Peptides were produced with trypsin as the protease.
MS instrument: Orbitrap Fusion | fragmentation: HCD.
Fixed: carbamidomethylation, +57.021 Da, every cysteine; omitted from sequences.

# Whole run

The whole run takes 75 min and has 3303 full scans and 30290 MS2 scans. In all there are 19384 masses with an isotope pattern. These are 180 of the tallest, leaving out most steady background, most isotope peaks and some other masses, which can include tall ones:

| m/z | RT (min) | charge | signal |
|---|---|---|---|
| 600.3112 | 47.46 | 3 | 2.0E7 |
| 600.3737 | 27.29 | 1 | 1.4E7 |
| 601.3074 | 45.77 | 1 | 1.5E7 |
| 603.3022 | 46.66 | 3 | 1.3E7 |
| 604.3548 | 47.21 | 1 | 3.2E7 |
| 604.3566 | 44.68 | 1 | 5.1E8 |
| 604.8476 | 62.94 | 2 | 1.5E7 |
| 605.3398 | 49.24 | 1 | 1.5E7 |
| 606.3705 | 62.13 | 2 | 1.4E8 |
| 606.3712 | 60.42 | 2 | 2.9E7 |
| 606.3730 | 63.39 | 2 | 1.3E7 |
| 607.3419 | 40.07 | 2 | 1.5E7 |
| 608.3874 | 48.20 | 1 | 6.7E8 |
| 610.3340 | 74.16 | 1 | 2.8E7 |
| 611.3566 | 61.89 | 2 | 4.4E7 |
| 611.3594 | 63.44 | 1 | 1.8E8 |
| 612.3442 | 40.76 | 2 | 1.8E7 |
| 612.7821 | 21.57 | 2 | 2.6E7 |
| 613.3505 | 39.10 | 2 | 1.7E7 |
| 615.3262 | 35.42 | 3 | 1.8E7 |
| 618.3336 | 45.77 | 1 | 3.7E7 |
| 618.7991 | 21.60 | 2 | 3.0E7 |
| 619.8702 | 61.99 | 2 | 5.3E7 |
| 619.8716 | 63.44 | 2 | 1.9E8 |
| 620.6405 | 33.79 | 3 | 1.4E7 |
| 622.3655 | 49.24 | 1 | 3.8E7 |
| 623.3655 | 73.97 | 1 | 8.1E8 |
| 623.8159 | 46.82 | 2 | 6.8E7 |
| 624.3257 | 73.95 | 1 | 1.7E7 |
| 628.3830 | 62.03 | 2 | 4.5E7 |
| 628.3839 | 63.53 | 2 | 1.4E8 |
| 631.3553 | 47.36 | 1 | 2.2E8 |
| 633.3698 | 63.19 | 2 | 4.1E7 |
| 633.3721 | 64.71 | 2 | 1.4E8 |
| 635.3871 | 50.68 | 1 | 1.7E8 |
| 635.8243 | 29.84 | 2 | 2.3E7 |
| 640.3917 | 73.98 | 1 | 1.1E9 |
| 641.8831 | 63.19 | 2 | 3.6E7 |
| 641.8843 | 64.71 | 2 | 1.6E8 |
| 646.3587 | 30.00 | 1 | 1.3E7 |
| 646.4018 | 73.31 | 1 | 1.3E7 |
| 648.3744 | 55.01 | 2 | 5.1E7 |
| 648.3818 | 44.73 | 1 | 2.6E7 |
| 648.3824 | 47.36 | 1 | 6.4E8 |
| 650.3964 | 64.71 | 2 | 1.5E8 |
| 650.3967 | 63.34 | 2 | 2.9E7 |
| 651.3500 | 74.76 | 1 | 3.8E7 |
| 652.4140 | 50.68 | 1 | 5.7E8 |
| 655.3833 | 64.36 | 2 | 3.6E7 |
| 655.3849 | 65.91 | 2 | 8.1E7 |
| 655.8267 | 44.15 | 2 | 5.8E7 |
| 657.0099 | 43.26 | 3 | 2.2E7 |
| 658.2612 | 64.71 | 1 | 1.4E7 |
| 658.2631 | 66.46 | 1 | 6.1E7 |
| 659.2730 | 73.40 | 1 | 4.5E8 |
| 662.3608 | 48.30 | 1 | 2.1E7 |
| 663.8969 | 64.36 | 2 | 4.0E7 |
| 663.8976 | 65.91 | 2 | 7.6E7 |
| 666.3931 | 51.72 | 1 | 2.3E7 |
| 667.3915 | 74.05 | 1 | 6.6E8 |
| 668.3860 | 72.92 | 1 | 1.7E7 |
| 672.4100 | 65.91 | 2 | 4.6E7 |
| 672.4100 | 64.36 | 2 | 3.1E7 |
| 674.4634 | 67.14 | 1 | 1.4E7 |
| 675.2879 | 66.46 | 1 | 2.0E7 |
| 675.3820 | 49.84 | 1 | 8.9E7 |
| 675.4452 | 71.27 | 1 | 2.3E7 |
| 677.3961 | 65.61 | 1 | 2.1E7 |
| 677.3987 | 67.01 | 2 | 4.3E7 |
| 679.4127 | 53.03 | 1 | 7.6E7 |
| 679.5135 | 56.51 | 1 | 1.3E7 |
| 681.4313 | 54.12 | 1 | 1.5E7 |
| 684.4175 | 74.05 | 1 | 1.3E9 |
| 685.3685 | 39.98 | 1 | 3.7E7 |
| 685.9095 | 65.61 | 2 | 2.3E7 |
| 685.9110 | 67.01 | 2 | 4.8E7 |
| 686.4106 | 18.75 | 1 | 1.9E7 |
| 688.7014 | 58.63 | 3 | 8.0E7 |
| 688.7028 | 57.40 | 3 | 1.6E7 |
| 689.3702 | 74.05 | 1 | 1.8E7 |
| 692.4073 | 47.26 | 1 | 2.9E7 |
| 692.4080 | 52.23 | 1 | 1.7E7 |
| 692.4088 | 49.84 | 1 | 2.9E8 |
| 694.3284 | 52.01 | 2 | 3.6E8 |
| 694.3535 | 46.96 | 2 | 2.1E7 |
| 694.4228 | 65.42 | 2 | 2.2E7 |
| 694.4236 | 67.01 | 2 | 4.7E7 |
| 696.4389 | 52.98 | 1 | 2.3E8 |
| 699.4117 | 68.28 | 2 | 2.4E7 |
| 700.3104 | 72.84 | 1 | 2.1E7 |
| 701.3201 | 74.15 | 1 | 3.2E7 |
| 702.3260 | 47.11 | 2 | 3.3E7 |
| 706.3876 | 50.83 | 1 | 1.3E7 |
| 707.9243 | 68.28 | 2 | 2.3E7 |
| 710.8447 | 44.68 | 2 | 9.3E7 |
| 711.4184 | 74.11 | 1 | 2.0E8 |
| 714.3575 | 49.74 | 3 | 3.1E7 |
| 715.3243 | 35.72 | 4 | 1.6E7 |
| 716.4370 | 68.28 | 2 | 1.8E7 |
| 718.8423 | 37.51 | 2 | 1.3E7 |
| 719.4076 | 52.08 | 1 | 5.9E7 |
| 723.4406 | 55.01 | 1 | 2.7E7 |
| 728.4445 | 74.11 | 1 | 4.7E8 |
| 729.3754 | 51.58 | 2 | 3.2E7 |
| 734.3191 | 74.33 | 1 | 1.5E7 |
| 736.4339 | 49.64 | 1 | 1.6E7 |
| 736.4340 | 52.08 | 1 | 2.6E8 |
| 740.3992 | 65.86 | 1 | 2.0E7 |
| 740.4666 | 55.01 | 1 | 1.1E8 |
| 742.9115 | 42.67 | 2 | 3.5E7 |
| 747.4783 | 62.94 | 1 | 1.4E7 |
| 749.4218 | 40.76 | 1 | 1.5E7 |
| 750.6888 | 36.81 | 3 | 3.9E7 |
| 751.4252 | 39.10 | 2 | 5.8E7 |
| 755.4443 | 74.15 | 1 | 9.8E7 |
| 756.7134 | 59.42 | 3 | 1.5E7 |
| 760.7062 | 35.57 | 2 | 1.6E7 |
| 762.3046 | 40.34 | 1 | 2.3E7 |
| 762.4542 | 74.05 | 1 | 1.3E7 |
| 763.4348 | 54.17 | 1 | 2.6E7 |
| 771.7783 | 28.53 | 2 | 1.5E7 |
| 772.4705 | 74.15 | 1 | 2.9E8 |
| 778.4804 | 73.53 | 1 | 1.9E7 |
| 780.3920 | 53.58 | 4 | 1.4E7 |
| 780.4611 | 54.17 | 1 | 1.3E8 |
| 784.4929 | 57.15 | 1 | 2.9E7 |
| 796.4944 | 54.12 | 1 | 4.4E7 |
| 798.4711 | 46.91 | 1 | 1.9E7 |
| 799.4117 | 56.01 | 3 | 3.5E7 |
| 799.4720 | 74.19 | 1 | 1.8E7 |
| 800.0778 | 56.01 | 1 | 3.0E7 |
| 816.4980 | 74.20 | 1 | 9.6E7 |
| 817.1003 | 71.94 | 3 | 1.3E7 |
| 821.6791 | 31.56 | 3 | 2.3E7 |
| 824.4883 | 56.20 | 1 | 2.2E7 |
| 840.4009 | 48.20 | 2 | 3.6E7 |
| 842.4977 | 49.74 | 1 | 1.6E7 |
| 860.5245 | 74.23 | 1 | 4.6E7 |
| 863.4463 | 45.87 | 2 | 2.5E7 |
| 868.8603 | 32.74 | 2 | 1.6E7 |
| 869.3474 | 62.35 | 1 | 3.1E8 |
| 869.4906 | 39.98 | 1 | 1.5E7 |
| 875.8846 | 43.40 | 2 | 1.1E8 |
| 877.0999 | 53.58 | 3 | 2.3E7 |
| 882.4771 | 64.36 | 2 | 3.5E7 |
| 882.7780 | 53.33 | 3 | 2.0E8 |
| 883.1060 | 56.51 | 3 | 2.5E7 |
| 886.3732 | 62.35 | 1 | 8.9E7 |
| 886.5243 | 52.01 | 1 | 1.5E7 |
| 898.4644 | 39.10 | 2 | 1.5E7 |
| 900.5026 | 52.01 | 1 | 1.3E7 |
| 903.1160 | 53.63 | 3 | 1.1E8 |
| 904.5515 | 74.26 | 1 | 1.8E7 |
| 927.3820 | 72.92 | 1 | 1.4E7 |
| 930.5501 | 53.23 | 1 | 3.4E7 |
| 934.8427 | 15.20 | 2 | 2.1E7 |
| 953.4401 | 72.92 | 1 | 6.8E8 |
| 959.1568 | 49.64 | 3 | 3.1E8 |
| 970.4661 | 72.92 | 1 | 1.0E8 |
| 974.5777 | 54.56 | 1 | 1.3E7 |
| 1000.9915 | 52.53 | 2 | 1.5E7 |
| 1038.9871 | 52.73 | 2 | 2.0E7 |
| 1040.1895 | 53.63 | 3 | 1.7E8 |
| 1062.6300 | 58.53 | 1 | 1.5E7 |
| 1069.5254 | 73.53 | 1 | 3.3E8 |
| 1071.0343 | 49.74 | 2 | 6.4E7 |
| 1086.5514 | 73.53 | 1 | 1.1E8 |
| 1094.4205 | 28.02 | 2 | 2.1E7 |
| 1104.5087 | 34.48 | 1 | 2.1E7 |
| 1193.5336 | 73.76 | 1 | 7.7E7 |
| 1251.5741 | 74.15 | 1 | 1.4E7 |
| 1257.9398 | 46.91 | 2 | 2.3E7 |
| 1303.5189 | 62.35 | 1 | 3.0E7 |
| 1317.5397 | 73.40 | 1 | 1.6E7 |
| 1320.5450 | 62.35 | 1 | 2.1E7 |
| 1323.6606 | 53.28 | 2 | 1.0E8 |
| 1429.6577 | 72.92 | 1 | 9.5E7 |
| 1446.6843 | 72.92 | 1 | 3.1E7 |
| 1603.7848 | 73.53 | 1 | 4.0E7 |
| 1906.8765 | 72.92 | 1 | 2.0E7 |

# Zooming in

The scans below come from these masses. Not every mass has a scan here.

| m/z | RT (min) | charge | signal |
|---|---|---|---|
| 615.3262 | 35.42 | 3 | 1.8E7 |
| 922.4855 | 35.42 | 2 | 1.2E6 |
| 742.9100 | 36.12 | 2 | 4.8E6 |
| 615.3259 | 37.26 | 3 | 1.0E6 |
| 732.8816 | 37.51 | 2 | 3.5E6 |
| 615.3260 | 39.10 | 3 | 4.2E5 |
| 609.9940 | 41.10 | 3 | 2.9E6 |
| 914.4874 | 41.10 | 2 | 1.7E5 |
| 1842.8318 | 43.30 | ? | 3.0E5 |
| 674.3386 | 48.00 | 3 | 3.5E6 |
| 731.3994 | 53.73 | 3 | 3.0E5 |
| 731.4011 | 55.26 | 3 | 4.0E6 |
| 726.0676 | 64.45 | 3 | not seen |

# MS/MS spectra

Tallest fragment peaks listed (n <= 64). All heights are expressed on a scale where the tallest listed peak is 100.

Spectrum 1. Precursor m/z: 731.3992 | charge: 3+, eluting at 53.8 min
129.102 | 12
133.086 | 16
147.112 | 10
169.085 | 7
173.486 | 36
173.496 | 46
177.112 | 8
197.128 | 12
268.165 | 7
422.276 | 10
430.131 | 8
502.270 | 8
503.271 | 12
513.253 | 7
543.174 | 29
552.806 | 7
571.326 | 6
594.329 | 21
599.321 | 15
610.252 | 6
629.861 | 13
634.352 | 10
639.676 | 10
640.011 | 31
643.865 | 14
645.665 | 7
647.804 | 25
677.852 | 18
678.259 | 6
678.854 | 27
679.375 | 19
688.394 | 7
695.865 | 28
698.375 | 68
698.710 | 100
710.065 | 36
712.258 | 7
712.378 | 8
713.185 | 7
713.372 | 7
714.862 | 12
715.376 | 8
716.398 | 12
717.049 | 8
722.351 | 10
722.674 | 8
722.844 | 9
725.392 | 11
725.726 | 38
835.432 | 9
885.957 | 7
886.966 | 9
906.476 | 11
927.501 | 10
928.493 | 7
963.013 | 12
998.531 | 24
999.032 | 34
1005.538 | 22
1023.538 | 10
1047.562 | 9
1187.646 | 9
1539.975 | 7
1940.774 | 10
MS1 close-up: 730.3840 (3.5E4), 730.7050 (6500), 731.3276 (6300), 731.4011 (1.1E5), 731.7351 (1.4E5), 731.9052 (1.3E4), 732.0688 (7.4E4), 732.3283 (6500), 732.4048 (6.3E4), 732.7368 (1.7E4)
What it could be: {"VPAAM(ox)IVFDKVVASNPDFKK": "almost certain, 99%"}
Ions assigned: 147.112 [y1 +K]; 422.276 [y3 +FK]; 634.352 [y5 +PD]; 835.432 [y7 +SN]; 906.476 [y8 +A]; 1005.538 [y9 +V]; 503.271 [y9 2+]; 552.806 [y10 2+ +V]; 927.501 [y16 2+]; 963.013 [y17 2+ +A]; 998.531 [y18 2+ +A]; 698.375 [y19 3+ +P]; 197.128 [b2 +VP]; 268.165 [b3 +A]; 599.321 [b6 +AM(ox)I]; 1187.646 [b11]; 594.329 [b11 2+]; 643.865 [b12 2+ +V]; 679.375 [b13 2+ +A]; 885.957 [b17 2+]; 1023.538 [b19 2+ +FK]; 129.102 [y1-H2O]; 571.326 [a6]; 710.065 [precursor-CH4SO 3+]; 725.392 [precursor-H2O 3+]; 725.726 [precursor-NH3 3+]; 698.710 [y19 3+ isotope]; 999.032 [y18 2+ isotope]

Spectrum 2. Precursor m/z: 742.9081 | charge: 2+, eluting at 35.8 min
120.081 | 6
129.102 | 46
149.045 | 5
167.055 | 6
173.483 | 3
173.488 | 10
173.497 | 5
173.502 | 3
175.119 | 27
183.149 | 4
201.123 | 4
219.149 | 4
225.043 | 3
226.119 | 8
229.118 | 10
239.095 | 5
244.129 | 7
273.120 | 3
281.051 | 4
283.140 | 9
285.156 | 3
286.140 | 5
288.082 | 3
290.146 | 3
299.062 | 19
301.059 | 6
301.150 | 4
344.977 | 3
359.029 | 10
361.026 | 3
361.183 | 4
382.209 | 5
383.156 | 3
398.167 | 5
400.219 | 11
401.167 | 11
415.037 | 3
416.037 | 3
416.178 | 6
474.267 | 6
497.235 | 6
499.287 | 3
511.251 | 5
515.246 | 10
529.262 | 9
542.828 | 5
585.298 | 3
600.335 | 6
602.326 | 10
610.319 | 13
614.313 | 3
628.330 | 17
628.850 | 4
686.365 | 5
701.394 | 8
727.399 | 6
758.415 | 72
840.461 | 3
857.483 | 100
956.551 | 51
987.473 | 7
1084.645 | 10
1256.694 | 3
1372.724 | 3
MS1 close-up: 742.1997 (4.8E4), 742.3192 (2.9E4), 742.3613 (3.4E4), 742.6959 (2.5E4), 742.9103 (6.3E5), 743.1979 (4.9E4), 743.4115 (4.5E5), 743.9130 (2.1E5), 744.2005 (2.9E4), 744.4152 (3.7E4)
What it could be: {"IDGDKVVGVQLADR": "almost certain, 99%"}
Ions assigned: 175.119 [y1 +R]; 290.146 [y2 +D]; 361.183 [y3 +A]; 474.267 [y4 +L]; 602.326 [y5 +Q]; 701.394 [y6 +V]; 758.415 [y7 +G]; 857.483 [y8 +V]; 956.551 [y9 +V]; 1084.645 [y10 +K]; 542.828 [y10 2+]; 600.335 [y11 2+ +D]; 1256.694 [y12 +G]; 628.850 [y12 2+]; 686.365 [y13 2+ +D]; 229.118 [b2 +ID]; 286.140 [b3 +G]; 401.167 [b4 +D]; 529.262 [b5 +K]; 628.330 [b6 +V]; 727.399 [b7 +V]; 273.120 [y2-NH3]; 585.298 [y5-NH3]; 840.461 [y8-NH3]; 383.156 [b4-H2O]; 511.251 [b5-H2O]; 610.319 [b6-H2O]; 201.123 [a2]; 244.129 [DK internal]; 285.156 [GVQ internal]; 288.082 [DGD internal]; 301.150 [GDK internal]; 400.219 [GDKV internal]; 416.178 [DGDK internal]

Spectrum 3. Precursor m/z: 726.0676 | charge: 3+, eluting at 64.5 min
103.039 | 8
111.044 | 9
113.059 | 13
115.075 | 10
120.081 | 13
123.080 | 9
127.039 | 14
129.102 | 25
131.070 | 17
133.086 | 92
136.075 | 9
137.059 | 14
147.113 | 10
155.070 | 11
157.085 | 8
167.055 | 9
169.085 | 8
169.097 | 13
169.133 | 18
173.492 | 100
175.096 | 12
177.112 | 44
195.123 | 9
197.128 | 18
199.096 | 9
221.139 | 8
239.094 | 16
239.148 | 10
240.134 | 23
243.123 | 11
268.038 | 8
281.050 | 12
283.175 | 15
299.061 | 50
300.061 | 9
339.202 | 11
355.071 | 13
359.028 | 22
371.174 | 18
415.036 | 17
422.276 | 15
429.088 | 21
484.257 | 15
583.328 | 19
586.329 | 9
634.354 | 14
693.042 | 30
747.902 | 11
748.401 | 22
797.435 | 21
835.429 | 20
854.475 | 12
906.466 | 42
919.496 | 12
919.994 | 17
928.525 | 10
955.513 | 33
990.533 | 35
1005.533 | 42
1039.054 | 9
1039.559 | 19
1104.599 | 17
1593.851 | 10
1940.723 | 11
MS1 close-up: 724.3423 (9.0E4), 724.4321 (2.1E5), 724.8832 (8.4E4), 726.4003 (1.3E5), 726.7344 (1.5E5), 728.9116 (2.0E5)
Against scan 1, the neutral mass is about 15.99 Da lighter. The peaks in common include that scan's b2, y1, y3, y5, y7, y8 and y9. Moved by the same mass, divided by the ion's charge: that scan's b6 to 583.328, b11 2+ to 586.329, y16 2+ to 919.496, y18 2+ to 990.533, y19 3+ to 693.042.
What it could be: {"VPAAMIVFDKVVASNPDFKK": "almost certain, 99%"}
Ions assigned: 147.113 [y1 +K]; 422.276 [y3 +FK]; 634.354 [y5 +PD]; 748.401 [y6 +N]; 835.429 [y7 +S]; 906.466 [y8 +A]; 1005.533 [y9 +V]; 1104.599 [y10 +V]; 747.902 [y13 2+ +FDK]; 1593.851 [y14 +V]; 797.435 [y14 2+]; 919.496 [y16 2+ +MI]; 990.533 [y18 2+ +AA]; 1039.054 [y19 2+ +P]; 693.042 [y19 3+]; 197.128 [b2 +VP]; 339.202 [b4 +AA]; 583.328 [b6 +MI]; 586.329 [b11 2+]; 129.102 [y1-H2O]; 169.133 [a2]; 240.134 [PAA internal]; 371.174 [PAAM internal]; 484.257 [PAAMI internal]; 120.081 [immonium F]; 919.994 [y16 2+ isotope]; 1039.559 [y19 2+ isotope]

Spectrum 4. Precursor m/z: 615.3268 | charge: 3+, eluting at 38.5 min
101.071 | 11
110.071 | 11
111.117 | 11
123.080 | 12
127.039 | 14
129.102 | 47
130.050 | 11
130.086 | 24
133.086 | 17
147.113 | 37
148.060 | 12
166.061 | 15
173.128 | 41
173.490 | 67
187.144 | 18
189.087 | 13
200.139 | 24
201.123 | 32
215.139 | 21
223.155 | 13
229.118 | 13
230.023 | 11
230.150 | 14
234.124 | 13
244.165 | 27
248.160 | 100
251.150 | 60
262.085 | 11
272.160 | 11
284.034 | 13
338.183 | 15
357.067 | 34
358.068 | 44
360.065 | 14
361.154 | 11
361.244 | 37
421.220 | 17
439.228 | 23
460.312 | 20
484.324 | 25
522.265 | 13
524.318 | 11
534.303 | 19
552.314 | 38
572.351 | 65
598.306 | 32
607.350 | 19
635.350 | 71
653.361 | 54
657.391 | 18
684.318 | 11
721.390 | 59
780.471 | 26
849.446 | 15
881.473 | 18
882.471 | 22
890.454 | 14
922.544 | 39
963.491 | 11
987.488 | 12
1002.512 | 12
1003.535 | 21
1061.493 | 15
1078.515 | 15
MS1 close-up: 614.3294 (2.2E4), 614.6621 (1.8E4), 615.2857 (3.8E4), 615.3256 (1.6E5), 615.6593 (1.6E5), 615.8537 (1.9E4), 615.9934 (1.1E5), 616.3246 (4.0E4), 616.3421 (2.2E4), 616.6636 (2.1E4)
What it could be: {"IHSTLTLDNQNM(ox)VITK": "almost certain, 99%"}
Ions assigned: 147.113 [y1 +K]; 248.160 [y2 +T]; 361.244 [y3 +I]; 460.312 [y4 +V]; 607.350 [y5 +M(ox)]; 721.390 [y6 +N]; 849.446 [y7 +Q]; 963.491 [y8 +N]; 1078.515 [y9 +D]; 251.150 [b2 +IH]; 338.183 [b3 +S]; 439.228 [b4 +T]; 552.314 [b5 +L]; 653.361 [b6 +T]; 881.473 [b8 +LD]; 129.102 [y1-H2O]; 130.086 [y1-NH3]; 230.150 [y2-H2O]; 657.391 [y6-CH4SO]; 1061.493 [y9-NH3]; 421.220 [b4-H2O]; 534.303 [b5-H2O]; 635.350 [b6-H2O]; 684.318 [b12-NH3 2+]; 223.155 [a2]; 524.318 [a5]; 187.144 [TL-CO internal]; 189.087 [ST internal]; 201.123 [LD-CO internal]; 215.139 [TL internal]; 229.118 [LD internal]; 262.085 [NM(ox) internal]; 361.154 [NM(ox)V internal]; 101.071 [immonium Q]; 110.071 [immonium H]

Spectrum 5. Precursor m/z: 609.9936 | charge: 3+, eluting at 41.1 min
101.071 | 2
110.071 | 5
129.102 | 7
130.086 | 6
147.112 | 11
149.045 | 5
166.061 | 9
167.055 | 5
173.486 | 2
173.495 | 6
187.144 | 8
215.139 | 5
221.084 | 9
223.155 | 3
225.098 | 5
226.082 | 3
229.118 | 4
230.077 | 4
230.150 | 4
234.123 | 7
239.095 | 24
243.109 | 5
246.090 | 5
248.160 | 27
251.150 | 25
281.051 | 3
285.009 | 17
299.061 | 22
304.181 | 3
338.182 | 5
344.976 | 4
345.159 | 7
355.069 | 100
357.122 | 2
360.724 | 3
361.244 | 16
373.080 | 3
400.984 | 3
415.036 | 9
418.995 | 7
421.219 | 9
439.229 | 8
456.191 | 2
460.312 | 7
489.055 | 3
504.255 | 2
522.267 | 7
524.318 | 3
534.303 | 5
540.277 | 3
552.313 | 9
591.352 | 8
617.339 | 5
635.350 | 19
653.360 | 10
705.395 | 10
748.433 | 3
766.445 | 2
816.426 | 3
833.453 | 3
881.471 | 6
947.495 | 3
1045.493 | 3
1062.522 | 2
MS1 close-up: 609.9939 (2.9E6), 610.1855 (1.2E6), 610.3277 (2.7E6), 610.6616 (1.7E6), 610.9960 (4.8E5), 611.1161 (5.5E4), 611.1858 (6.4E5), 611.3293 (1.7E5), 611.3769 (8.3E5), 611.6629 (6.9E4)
Against scan 4, this peptide measures about 16.00 Da lighter. Shared peaks include scan 4's b4, b5, b6, b8, y1, y2, y3 and y4. Shifted by that mass: that scan's y5 to 591.352, y6 to 705.395, y7 to 833.453, y8 to 947.495, y9 to 1062.522.
What it could be: {"IHSTLTLDNQNMVITK": "almost certain, 99%"}
Ions assigned: 147.112 [y1 +K]; 248.160 [y2 +T]; 361.244 [y3 +I]; 460.312 [y4 +V]; 591.352 [y5 +M]; 705.395 [y6 +N]; 833.453 [y7 +Q]; 947.495 [y8 +N]; 1062.522 [y9 +D]; 251.150 [b2 +IH]; 338.182 [b3 +S]; 439.229 [b4 +T]; 552.313 [b5 +L]; 653.360 [b6 +T]; 766.445 [b7 +L]; 881.471 [b8 +D]; 129.102 [y1-H2O]; 130.086 [y1-NH3]; 230.150 [y2-H2O]; 816.426 [y7-NH3]; 1045.493 [y9-NH3]; 421.219 [b4-H2O]; 534.303 [b5-H2O]; 635.350 [b6-H2O]; 748.433 [b7-H2O]; 223.155 [a2]; 524.318 [a5]; 345.159 [NMV internal]; 101.071 [immonium Q]; 110.071 [immonium H]

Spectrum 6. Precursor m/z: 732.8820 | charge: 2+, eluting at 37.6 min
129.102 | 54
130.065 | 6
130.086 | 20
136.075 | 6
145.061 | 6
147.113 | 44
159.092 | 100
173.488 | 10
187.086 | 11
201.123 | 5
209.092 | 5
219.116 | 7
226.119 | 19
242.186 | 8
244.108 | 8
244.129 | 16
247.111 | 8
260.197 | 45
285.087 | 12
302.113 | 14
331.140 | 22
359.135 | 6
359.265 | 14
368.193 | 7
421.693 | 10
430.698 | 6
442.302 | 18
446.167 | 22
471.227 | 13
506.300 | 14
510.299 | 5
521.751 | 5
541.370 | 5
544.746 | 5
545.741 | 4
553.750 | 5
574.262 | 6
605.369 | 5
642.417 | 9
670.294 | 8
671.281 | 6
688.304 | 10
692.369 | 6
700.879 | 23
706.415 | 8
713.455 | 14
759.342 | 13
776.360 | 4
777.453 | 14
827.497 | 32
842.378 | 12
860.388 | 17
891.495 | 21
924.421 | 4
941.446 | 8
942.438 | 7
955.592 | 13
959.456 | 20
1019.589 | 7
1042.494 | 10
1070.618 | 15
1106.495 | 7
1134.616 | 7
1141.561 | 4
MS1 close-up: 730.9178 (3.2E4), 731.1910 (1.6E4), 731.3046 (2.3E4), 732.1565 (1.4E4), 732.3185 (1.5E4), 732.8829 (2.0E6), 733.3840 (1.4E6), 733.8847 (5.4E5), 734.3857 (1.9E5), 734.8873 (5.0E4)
What it could be: {"SGWDKNATVM(ox)VLK": "almost certain, 99%"}
Ions assigned: 147.113 [y1 +K]; 260.197 [y2 +L]; 359.265 [y3 +V]; 506.300 [y4 +M(ox)]; 605.369 [y5 +V]; 706.415 [y6 +T]; 777.453 [y7 +A]; 891.495 [y8 +N]; 1019.589 [y9 +K]; 510.299 [y9 2+]; 1134.616 [y10 +D]; 145.061 [b2 +SG]; 331.140 [b3 +W]; 446.167 [b4 +D]; 574.262 [b5 +K]; 688.304 [b6 +N]; 759.342 [b7 +A]; 860.388 [b8 +T]; 430.698 [b8 2+]; 959.456 [b9 +V]; 1106.495 [b10 +M(ox)]; 553.750 [b10 2+]; 129.102 [y1-H2O]; 130.086 [y1-NH3]; 242.186 [y2-H2O]; 442.302 [y4-CH4SO]; 541.370 [y5-CH4SO]; 642.417 [y6-CH4SO]; 713.455 [y7-CH4SO]; 827.497 [y8-CH4SO]; 955.592 [y9-CH4SO]; 1070.618 [y10-CH4SO]; 670.294 [b6-H2O]; 671.281 [b6-NH3]; 842.378 [b8-H2O]; 421.693 [b8-H2O 2+]; 941.446 [b9-H2O]; 942.438 [b9-NH3]; 471.227 [b9-H2O 2+]; 1042.494 [b10-CH4SO]; 544.746 [b10-H2O 2+]; 1141.561 [b11-CH4SO]; 700.879 [precursor-CH4SO 2+]; 201.123 [TV internal]; 219.116 [VM(ox)-CO internal]; 244.108 [GW internal]; 244.129 [DK internal]; 247.111 [VM(ox) internal]; 302.113 [WD internal]; 359.135 [GWD internal]; 159.092 [immonium W]

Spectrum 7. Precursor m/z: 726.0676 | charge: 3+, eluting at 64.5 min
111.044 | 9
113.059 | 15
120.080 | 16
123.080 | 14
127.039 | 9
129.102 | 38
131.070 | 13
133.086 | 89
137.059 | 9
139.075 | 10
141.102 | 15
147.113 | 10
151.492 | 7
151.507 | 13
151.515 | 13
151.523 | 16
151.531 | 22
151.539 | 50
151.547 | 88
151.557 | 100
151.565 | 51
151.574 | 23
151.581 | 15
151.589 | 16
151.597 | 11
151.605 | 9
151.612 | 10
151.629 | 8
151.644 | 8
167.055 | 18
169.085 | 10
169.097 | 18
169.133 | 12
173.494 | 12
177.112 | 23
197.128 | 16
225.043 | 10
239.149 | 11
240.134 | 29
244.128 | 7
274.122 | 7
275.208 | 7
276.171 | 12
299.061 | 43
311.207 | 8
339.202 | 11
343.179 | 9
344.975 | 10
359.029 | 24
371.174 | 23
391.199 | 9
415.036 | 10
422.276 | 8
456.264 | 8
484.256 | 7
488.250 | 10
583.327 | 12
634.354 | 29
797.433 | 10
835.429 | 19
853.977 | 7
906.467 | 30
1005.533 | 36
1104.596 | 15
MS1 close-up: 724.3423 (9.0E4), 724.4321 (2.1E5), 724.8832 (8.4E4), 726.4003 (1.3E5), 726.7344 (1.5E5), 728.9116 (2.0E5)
The same precursor as scan 3 and at about the same time. Recurring here: scan 3's y1, y3, y5, y7, y8, y9, y10 and y14 2+.
What it could be: {"VPAAMIVFDKVVASNPDFKK": "almost certain, 99%"}
Ions assigned: 147.113 [y1 +K]; 275.208 [y2 +K]; 422.276 [y3 +F]; 634.354 [y5 +PD]; 835.429 [y7 +SN]; 906.467 [y8 +A]; 1005.533 [y9 +V]; 1104.596 [y10 +V]; 797.433 [y14 2+]; 853.977 [y15 2+ +I]; 197.128 [b2 +VP]; 339.202 [b4 +AA]; 583.327 [b6 +MI]; 129.102 [y1-H2O]; 169.133 [a2]; 311.207 [a4]; 120.080 [immonium F]

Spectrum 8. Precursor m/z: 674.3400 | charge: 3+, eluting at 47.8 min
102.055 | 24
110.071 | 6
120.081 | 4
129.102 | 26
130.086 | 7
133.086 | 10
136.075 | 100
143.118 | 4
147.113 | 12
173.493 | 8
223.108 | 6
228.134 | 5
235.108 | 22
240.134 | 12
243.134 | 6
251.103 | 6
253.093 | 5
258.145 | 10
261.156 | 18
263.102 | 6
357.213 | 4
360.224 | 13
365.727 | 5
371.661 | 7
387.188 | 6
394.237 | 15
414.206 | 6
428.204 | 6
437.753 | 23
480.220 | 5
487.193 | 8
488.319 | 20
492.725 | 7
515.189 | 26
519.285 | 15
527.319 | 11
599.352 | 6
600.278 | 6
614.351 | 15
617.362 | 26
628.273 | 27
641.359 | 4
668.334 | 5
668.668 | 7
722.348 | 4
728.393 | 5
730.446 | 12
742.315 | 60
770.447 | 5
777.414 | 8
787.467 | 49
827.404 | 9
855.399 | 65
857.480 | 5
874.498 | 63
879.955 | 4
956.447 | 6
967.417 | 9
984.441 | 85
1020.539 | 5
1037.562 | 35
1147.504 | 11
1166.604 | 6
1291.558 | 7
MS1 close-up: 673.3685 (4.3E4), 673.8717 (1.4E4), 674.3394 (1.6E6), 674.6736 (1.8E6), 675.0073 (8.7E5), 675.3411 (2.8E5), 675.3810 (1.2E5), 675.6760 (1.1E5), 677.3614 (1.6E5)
What it could be: {"DFDHINLEYSGLEKVNK": "almost certain, 99%"}
Ions assigned: 147.113 [y1 +K]; 261.156 [y2 +N]; 360.224 [y3 +V]; 488.319 [y4 +K]; 617.362 [y5 +E]; 730.446 [y6 +L]; 365.727 [y6 2+]; 787.467 [y7 +G]; 394.237 [y7 2+]; 874.498 [y8 +S]; 437.753 [y8 2+]; 1037.562 [y9 +Y]; 519.285 [y9 2+]; 1166.604 [y10 +E]; 879.955 [y15 2+]; 263.102 [b2 +DF]; 515.189 [b4 +DH]; 628.273 [b5 +I]; 742.315 [b6 +N]; 371.661 [b6 2+]; 855.399 [b7 +L]; 428.204 [b7 2+]; 984.441 [b8 +E]; 492.725 [b8 2+]; 1147.504 [b9 +Y]; 1291.558 [b11 +SG]; 129.102 [y1-H2O]; 130.086 [y1-NH3]; 599.352 [y5-H2O]; 357.213 [y6-NH3 2+]; 770.447 [y7-NH3]; 857.480 [y8-NH3]; 1020.539 [y9-NH3]; 967.417 [b8-NH3]; 235.108 [a2]; 487.193 [a4]; 600.278 [a5]; 827.404 [a7]; 956.447 [a8]; 668.334 [precursor-H2O 3+]; 668.668 [precursor-NH3 3+]; 223.108 [YS-CO internal]; 228.134 [IN internal]; 240.134 [EK-H2O internal]; 243.134 [LE internal]; 251.103 [YS internal]; 253.093 [DH internal]; 258.145 [EK internal]; 387.188 [SGLE internal]; 480.220 [DHIN internal]; 102.055 [immonium E]; 110.071 [immonium H]; 120.081 [immonium F]; 136.075 [immonium Y]

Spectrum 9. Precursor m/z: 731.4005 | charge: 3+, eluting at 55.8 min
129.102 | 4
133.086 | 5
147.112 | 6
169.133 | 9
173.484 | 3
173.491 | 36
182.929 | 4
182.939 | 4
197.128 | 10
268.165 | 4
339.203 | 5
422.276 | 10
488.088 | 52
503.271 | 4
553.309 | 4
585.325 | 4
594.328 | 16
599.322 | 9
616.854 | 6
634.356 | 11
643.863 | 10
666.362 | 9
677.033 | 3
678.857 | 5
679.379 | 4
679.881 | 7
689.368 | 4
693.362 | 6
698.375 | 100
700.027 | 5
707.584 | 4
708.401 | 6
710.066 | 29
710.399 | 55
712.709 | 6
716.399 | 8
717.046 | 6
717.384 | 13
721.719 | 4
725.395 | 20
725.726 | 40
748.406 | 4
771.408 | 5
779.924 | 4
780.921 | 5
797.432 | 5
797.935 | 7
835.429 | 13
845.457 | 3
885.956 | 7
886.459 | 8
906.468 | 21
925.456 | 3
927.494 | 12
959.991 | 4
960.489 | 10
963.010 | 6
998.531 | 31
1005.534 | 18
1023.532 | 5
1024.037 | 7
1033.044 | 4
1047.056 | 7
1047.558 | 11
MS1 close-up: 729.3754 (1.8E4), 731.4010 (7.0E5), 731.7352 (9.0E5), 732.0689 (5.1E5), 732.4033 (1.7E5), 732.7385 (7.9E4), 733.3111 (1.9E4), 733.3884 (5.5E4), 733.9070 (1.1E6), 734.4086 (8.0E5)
The same precursor as scan 1, but 2 min later. Shared peaks include that scan's y7, y8, y9, y9 2+, y16 2+, y17 2+, y18 2+ and y19 3+.
What it could be: {"VPAAM(ox)IVFDKVVASNPDFKK": "almost certain, 99%"}
Ions assigned: 147.112 [y1 +K]; 422.276 [y3 +FK]; 634.356 [y5 +PD]; 835.429 [y7 +SN]; 906.468 [y8 +A]; 1005.534 [y9 +V]; 503.271 [y9 2+]; 616.854 [y11 2+ +KV]; 797.432 [y14 2+ +VFD]; 927.494 [y16 2+ +M(ox)I]; 963.010 [y17 2+ +A]; 998.531 [y18 2+ +A]; 1047.056 [y19 2+ +P]; 698.375 [y19 3+]; 197.128 [b2 +VP]; 268.165 [b3 +A]; 339.203 [b4 +A]; 599.322 [b6 +M(ox)I]; 845.457 [b8 +VF]; 960.489 [b9 +D]; 594.328 [b11 2+ +KV]; 643.863 [b12 2+ +V]; 679.379 [b13 2+ +A]; 779.924 [b15 2+ +SN]; 885.956 [b17 2+ +PD]; 1023.532 [b19 2+ +FK]; 129.102 [y1-H2O]; 585.325 [b11-H2O 2+]; 771.408 [b15-NH3 2+]; 169.133 [a2]; 710.066 [precursor-CH4SO 3+]; 725.395 [precursor-H2O 3+]; 725.726 [precursor-NH3 3+]; 710.399 [precursor-CH4SO 3+ isotope]; 797.935 [y14 2+ isotope]; 886.459 [b17 2+ isotope]; 1024.037 [b19 2+ isotope]; 1047.558 [y19 2+ isotope]

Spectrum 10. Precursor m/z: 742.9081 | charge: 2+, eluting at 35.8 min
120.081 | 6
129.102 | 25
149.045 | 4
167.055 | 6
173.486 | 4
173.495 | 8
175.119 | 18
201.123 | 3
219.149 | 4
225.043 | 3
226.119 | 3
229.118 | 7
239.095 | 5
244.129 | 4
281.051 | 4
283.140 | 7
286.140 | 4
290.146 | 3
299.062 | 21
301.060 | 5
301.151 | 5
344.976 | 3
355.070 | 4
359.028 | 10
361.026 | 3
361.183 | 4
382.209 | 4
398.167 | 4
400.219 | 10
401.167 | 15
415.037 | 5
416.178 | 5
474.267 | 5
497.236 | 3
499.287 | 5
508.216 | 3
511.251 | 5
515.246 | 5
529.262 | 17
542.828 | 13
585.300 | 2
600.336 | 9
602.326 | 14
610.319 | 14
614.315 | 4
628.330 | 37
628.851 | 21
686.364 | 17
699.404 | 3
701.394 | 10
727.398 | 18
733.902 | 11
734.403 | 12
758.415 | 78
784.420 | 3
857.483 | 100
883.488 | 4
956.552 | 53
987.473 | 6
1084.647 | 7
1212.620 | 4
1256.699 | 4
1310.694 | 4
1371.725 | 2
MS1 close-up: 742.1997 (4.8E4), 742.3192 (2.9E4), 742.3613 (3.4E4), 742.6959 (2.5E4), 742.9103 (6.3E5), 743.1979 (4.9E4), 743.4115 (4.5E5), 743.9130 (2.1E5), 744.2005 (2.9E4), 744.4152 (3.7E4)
Same precursor as scan 2 and at about the same time. The peaks in common include scan 2's y8, y9, y10, y10 2+, y11 2+, y12, y12 2+ and y13 2+.
What it could be: {"IDGDKVVGVQLADR": "almost certain, 99%"}
Ions assigned: 175.119 [y1 +R]; 290.146 [y2 +D]; 361.183 [y3 +A]; 474.267 [y4 +L]; 602.326 [y5 +Q]; 701.394 [y6 +V]; 758.415 [y7 +G]; 857.483 [y8 +V]; 956.552 [y9 +V]; 1084.647 [y10 +K]; 542.828 [y10 2+]; 600.336 [y11 2+ +D]; 1256.699 [y12 +G]; 628.851 [y12 2+]; 1371.725 [y13 +D]; 686.364 [y13 2+]; 229.118 [b2 +ID]; 286.140 [b3 +G]; 401.167 [b4 +D]; 529.262 [b5 +K]; 628.330 [b6 +V]; 727.398 [b7 +V]; 784.420 [b8 +G]; 883.488 [b9 +V]; 1310.694 [b13]; 585.300 [y5-NH3]; 511.251 [b5-H2O]; 610.319 [b6-H2O]; 201.123 [a2]; 699.404 [a7]; 733.902 [precursor-H2O 2+]; 244.129 [DK internal]; 301.151 [GDK internal]; 400.219 [GDKV internal]; 416.178 [DGDK internal]; 734.403 [precursor-H2O 2+ isotope]

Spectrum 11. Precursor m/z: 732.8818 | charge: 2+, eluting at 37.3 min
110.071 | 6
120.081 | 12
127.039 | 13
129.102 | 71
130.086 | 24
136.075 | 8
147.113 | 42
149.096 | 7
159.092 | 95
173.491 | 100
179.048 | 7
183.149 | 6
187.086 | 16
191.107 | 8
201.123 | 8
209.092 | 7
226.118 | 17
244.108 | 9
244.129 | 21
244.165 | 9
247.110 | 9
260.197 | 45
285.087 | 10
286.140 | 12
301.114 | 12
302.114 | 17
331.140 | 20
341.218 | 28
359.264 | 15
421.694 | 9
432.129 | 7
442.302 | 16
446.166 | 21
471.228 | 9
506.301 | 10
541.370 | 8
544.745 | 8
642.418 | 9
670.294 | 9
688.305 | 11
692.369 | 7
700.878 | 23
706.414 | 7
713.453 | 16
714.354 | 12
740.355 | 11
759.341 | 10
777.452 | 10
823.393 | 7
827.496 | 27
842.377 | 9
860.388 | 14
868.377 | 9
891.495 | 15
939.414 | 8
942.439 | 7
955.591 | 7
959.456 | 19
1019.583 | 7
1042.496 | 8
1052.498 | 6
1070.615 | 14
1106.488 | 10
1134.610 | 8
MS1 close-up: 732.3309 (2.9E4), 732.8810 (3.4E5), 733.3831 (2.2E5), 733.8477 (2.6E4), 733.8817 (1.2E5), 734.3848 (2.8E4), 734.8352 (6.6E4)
Same precursor as scan 6 and at about the same time. Recurring here: that scan's y2, y3, y4, y6, y7, y8, y9 and y10.
What it could be: {"SGWDKNATVM(ox)VLK": "almost certain, 99%"}
Ions assigned: 147.113 [y1 +K]; 260.197 [y2 +L]; 359.264 [y3 +V]; 506.301 [y4 +M(ox)]; 706.414 [y6 +TV]; 777.452 [y7 +A]; 891.495 [y8 +N]; 1019.583 [y9 +K]; 1134.610 [y10 +D]; 331.140 [b3 +SGW]; 446.166 [b4 +D]; 688.305 [b6 +KN]; 759.341 [b7 +A]; 860.388 [b8 +T]; 959.456 [b9 +V]; 1106.488 [b10 +M(ox)]; 129.102 [y1-H2O]; 130.086 [y1-NH3]; 442.302 [y4-CH4SO]; 541.370 [y5-CH4SO]; 642.418 [y6-CH4SO]; 713.453 [y7-CH4SO]; 827.496 [y8-CH4SO]; 955.591 [y9-CH4SO]; 1070.615 [y10-CH4SO]; 670.294 [b6-H2O]; 842.377 [b8-H2O]; 421.694 [b8-H2O 2+]; 471.228 [b9-H2O 2+]; 1042.496 [b10-CH4SO]; 544.745 [b10-H2O 2+]; 700.878 [precursor-CH4SO 2+]; 201.123 [TV internal]; 244.108 [GW internal]; 244.129 [DK internal]; 247.110 [VM(ox) internal]; 302.114 [WD internal]; 159.092 [immonium W]

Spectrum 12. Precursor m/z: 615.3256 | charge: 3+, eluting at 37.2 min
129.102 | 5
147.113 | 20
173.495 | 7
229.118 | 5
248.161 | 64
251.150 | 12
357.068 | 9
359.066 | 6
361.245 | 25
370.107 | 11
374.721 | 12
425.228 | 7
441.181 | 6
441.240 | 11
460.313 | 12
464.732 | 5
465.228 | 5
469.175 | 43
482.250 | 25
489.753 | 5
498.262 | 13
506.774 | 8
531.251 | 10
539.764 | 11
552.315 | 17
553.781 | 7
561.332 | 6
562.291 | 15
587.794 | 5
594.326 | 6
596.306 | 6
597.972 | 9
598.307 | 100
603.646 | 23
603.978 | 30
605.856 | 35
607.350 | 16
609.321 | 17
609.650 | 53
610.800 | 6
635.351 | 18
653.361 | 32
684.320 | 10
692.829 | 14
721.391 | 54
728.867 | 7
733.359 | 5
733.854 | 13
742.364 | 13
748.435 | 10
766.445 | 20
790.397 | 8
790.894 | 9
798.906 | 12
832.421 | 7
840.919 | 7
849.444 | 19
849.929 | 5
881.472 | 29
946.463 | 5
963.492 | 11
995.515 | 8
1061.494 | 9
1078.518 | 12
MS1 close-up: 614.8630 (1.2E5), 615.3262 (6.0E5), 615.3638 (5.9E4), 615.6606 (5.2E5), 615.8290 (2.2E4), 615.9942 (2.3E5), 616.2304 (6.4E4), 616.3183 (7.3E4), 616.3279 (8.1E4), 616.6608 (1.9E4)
The same precursor as scan 4. Shared peaks include scan 4's y2, y3, y4, y5, y6, y7, y8 and y9.
What it could be: {"IHSTLTLDNQNM(ox)VITK": "almost certain, 99%"}
Ions assigned: 147.113 [y1 +K]; 248.161 [y2 +T]; 361.245 [y3 +I]; 460.313 [y4 +V]; 607.350 [y5 +M(ox)]; 721.391 [y6 +N]; 849.444 [y7 +Q]; 425.228 [y7 2+]; 963.492 [y8 +N]; 482.250 [y8 2+]; 1078.518 [y9 +D]; 539.764 [y9 2+]; 596.306 [y10 2+ +L]; 251.150 [b2 +IH]; 552.315 [b5 +STL]; 653.361 [b6 +T]; 766.445 [b7 +L]; 881.472 [b8 +D]; 441.240 [b8 2+]; 995.515 [b9 +N]; 498.262 [b9 2+]; 562.291 [b10 2+ +Q]; 692.829 [b12 2+ +NM(ox)]; 742.364 [b13 2+ +V]; 798.906 [b14 2+ +I]; 129.102 [y1-H2O]; 832.421 [y7-NH3]; 946.463 [y8-NH3]; 1061.494 [y9-NH3]; 531.251 [y9-NH3 2+]; 587.794 [y10-NH3 2+]; 635.351 [b6-H2O]; 748.435 [b7-H2O]; 374.721 [b7-H2O 2+]; 489.753 [b9-NH3 2+]; 553.781 [b10-NH3 2+]; 610.800 [b11-NH3 2+]; 684.320 [b12-NH3 2+]; 733.359 [b13-H2O 2+]; 733.854 [b13-NH3 2+]; 790.397 [b14-NH3 2+]; 840.919 [b15-NH3 2+]; 609.321 [precursor-H2O 3+]; 609.650 [precursor-NH3 3+]; 229.118 [LD internal]; 790.894 [b14-NH3 2+ isotope]

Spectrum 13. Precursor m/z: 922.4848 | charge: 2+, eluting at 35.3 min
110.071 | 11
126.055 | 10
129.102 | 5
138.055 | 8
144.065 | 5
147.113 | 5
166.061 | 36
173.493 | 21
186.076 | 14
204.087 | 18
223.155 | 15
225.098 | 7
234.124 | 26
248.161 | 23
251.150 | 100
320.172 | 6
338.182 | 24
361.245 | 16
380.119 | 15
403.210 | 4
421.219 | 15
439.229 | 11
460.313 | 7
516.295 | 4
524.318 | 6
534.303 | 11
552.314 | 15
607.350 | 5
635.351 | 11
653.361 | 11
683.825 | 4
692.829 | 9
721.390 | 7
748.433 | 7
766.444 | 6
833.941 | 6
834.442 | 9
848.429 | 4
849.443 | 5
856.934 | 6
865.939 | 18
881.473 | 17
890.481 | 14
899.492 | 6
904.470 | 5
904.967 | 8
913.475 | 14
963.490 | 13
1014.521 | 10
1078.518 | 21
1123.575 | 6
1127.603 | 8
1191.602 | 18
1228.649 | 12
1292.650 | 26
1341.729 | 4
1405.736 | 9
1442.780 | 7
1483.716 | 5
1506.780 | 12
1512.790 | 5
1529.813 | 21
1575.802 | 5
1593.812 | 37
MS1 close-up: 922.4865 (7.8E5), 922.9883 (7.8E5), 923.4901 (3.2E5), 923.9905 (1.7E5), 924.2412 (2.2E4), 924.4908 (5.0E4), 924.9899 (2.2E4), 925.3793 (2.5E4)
The same neutral mass as scan 12, at another charge, but 2 min earlier. Shared peaks include that scan's y2, y3, y4, y5, y6, y7, y8 and y9.
What it could be: {"IHSTLTLDNQNM(ox)VITK": "almost certain, 99%"}
Ions assigned: 147.113 [y1 +K]; 248.161 [y2 +T]; 361.245 [y3 +I]; 460.313 [y4 +V]; 607.350 [y5 +M(ox)]; 721.390 [y6 +N]; 849.443 [y7 +Q]; 963.490 [y8 +N]; 1078.518 [y9 +D]; 1191.602 [y10 +L]; 1292.650 [y11 +T]; 1405.736 [y12 +L]; 1506.780 [y13 +T]; 1593.812 [y14 +S]; 865.939 [y15 2+ +H]; 251.150 [b2 +IH]; 338.182 [b3 +S]; 439.229 [b4 +T]; 552.314 [b5 +L]; 653.361 [b6 +T]; 766.444 [b7 +L]; 881.473 [b8 +D]; 1123.575 [b10 +NQ]; 692.829 [b12 2+ +NM(ox)]; 1483.716 [b13 +V]; 129.102 [y1-H2O]; 899.492 [y8-CH4SO]; 1014.521 [y9-CH4SO]; 1127.603 [y10-CH4SO]; 1228.649 [y11-CH4SO]; 1341.729 [y12-CH4SO]; 1442.780 [y13-CH4SO]; 1529.813 [y14-CH4SO]; 1575.802 [y14-H2O]; 833.941 [y15-CH4SO 2+]; 856.934 [y15-H2O 2+]; 320.172 [b3-H2O]; 421.219 [b4-H2O]; 534.303 [b5-H2O]; 635.351 [b6-H2O]; 748.433 [b7-H2O]; 683.825 [b12-H2O 2+]; 223.155 [a2]; 524.318 [a5]; 890.481 [precursor-CH4SO 2+]; 913.475 [precursor-H2O 2+]; 225.098 [HS internal]; 110.071 [immonium H]; 834.442 [y15-CH4SO 2+ isotope]

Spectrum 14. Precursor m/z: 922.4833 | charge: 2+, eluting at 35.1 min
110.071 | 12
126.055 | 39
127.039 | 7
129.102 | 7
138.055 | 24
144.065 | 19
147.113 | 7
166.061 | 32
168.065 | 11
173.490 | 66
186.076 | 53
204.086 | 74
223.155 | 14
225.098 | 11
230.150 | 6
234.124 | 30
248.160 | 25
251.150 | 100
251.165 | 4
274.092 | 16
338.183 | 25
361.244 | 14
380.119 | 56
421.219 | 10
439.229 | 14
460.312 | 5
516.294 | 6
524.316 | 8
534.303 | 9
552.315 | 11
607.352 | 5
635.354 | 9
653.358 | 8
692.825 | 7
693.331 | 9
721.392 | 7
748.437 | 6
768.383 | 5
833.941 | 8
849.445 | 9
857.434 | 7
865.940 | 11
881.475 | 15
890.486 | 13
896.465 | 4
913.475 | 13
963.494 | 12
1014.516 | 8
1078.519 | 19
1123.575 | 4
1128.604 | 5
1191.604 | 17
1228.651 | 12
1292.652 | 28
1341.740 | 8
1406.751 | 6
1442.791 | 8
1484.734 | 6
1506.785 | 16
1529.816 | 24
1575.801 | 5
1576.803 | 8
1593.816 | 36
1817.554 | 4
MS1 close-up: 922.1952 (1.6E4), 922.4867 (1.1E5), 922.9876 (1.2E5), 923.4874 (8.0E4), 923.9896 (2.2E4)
Same neutral mass as scan 12, in a different charge state, but 2 min earlier. Shared peaks include scan 12's y2, y3, y4, y5, y6, y7, y8 and y9.
What it could be: {"IHSTLTLDNQNM(ox)VITK": "almost certain, 99%"}
Ions assigned: 147.113 [y1 +K]; 248.160 [y2 +T]; 361.244 [y3 +I]; 460.312 [y4 +V]; 607.352 [y5 +M(ox)]; 721.392 [y6 +N]; 849.445 [y7 +Q]; 963.494 [y8 +N]; 1078.519 [y9 +D]; 1191.604 [y10 +L]; 1292.652 [y11 +T]; 1506.785 [y13 +TL]; 1593.816 [y14 +S]; 865.940 [y15 2+ +H]; 251.150 [b2 +IH]; 338.183 [b3 +S]; 439.229 [b4 +T]; 552.315 [b5 +L]; 653.358 [b6 +T]; 881.475 [b8 +LD]; 1123.575 [b10 +NQ]; 692.825 [b12 2+ +NM(ox)]; 129.102 [y1-H2O]; 230.150 [y2-H2O]; 1014.516 [y9-CH4SO]; 1228.651 [y11-CH4SO]; 1341.740 [y12-CH4SO]; 1442.791 [y13-CH4SO]; 1529.816 [y14-CH4SO]; 1575.801 [y14-H2O]; 833.941 [y15-CH4SO 2+]; 857.434 [y15-NH3 2+]; 421.219 [b4-H2O]; 534.303 [b5-H2O]; 635.354 [b6-H2O]; 748.437 [b7-H2O]; 223.155 [a2]; 524.316 [a5]; 890.486 [precursor-CH4SO 2+]; 913.475 [precursor-H2O 2+]; 225.098 [HS internal]; 110.071 [immonium H]; 693.331 [b12 2+ isotope]; 1576.803 [y14-H2O isotope]

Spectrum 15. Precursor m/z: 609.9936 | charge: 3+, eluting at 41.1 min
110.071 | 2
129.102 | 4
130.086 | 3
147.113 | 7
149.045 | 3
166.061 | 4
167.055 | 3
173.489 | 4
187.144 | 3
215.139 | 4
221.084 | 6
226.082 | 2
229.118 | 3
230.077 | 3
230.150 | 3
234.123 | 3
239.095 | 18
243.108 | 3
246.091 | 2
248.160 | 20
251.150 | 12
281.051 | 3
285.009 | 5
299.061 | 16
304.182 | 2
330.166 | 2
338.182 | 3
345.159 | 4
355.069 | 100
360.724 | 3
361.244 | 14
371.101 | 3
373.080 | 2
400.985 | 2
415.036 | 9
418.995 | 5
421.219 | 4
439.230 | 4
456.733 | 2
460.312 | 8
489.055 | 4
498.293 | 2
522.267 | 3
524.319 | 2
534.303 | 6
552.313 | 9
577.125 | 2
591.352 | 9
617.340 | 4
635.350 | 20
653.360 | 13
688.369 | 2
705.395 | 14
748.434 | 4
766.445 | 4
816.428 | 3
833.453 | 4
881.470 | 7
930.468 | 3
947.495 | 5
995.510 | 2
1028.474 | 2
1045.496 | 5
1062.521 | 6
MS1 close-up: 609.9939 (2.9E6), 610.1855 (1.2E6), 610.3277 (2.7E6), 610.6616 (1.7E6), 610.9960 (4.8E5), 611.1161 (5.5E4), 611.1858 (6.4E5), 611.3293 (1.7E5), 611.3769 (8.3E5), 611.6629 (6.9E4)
The same precursor as scan 5 and at about the same time. Recurring here: that scan's y2, y3, y4, y5, y6, y7, y8 and y9.
What it could be: {"IHSTLTLDNQNMVITK": "almost certain, 99%"}
Ions assigned: 147.113 [y1 +K]; 248.160 [y2 +T]; 361.244 [y3 +I]; 460.312 [y4 +V]; 591.352 [y5 +M]; 705.395 [y6 +N]; 833.453 [y7 +Q]; 947.495 [y8 +N]; 1062.521 [y9 +D]; 251.150 [b2 +IH]; 338.182 [b3 +S]; 439.230 [b4 +T]; 552.313 [b5 +L]; 653.360 [b6 +T]; 766.445 [b7 +L]; 881.470 [b8 +D]; 995.510 [b9 +N]; 129.102 [y1-H2O]; 130.086 [y1-NH3]; 230.150 [y2-H2O]; 688.369 [y6-NH3]; 816.428 [y7-NH3]; 930.468 [y8-NH3]; 1045.496 [y9-NH3]; 421.219 [b4-H2O]; 534.303 [b5-H2O]; 635.350 [b6-H2O]; 748.434 [b7-H2O]; 524.319 [a5]; 187.144 [TL-CO internal]; 215.139 [TL internal]; 229.118 [LD internal]; 230.077 [DN internal]; 243.108 [NQ internal]; 246.091 [NM internal]; 330.166 [TLD internal]; 345.159 [NMV internal]; 110.071 [immonium H]

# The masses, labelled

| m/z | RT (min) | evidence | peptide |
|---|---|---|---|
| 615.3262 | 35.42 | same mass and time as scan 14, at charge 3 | IHSTLTLDNQNM(ox)VITK |
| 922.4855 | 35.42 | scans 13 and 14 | IHSTLTLDNQNM(ox)VITK |
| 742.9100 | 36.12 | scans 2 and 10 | IDGDKVVGVQLADR |
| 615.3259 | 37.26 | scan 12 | IHSTLTLDNQNM(ox)VITK |
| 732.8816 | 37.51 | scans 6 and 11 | SGWDKNATVM(ox)VLK |
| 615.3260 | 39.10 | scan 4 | IHSTLTLDNQNM(ox)VITK |
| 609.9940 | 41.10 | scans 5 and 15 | IHSTLTLDNQNMVITK |
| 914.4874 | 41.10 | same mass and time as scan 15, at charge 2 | IHSTLTLDNQNMVITK |
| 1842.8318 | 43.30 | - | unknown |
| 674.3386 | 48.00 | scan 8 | DFDHINLEYSGLEKVNK |
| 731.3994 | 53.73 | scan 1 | VPAAM(ox)IVFDKVVASNPDFKK |
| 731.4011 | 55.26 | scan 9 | VPAAM(ox)IVFDKVVASNPDFKK |
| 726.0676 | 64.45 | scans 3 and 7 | VPAAMIVFDKVVASNPDFKK |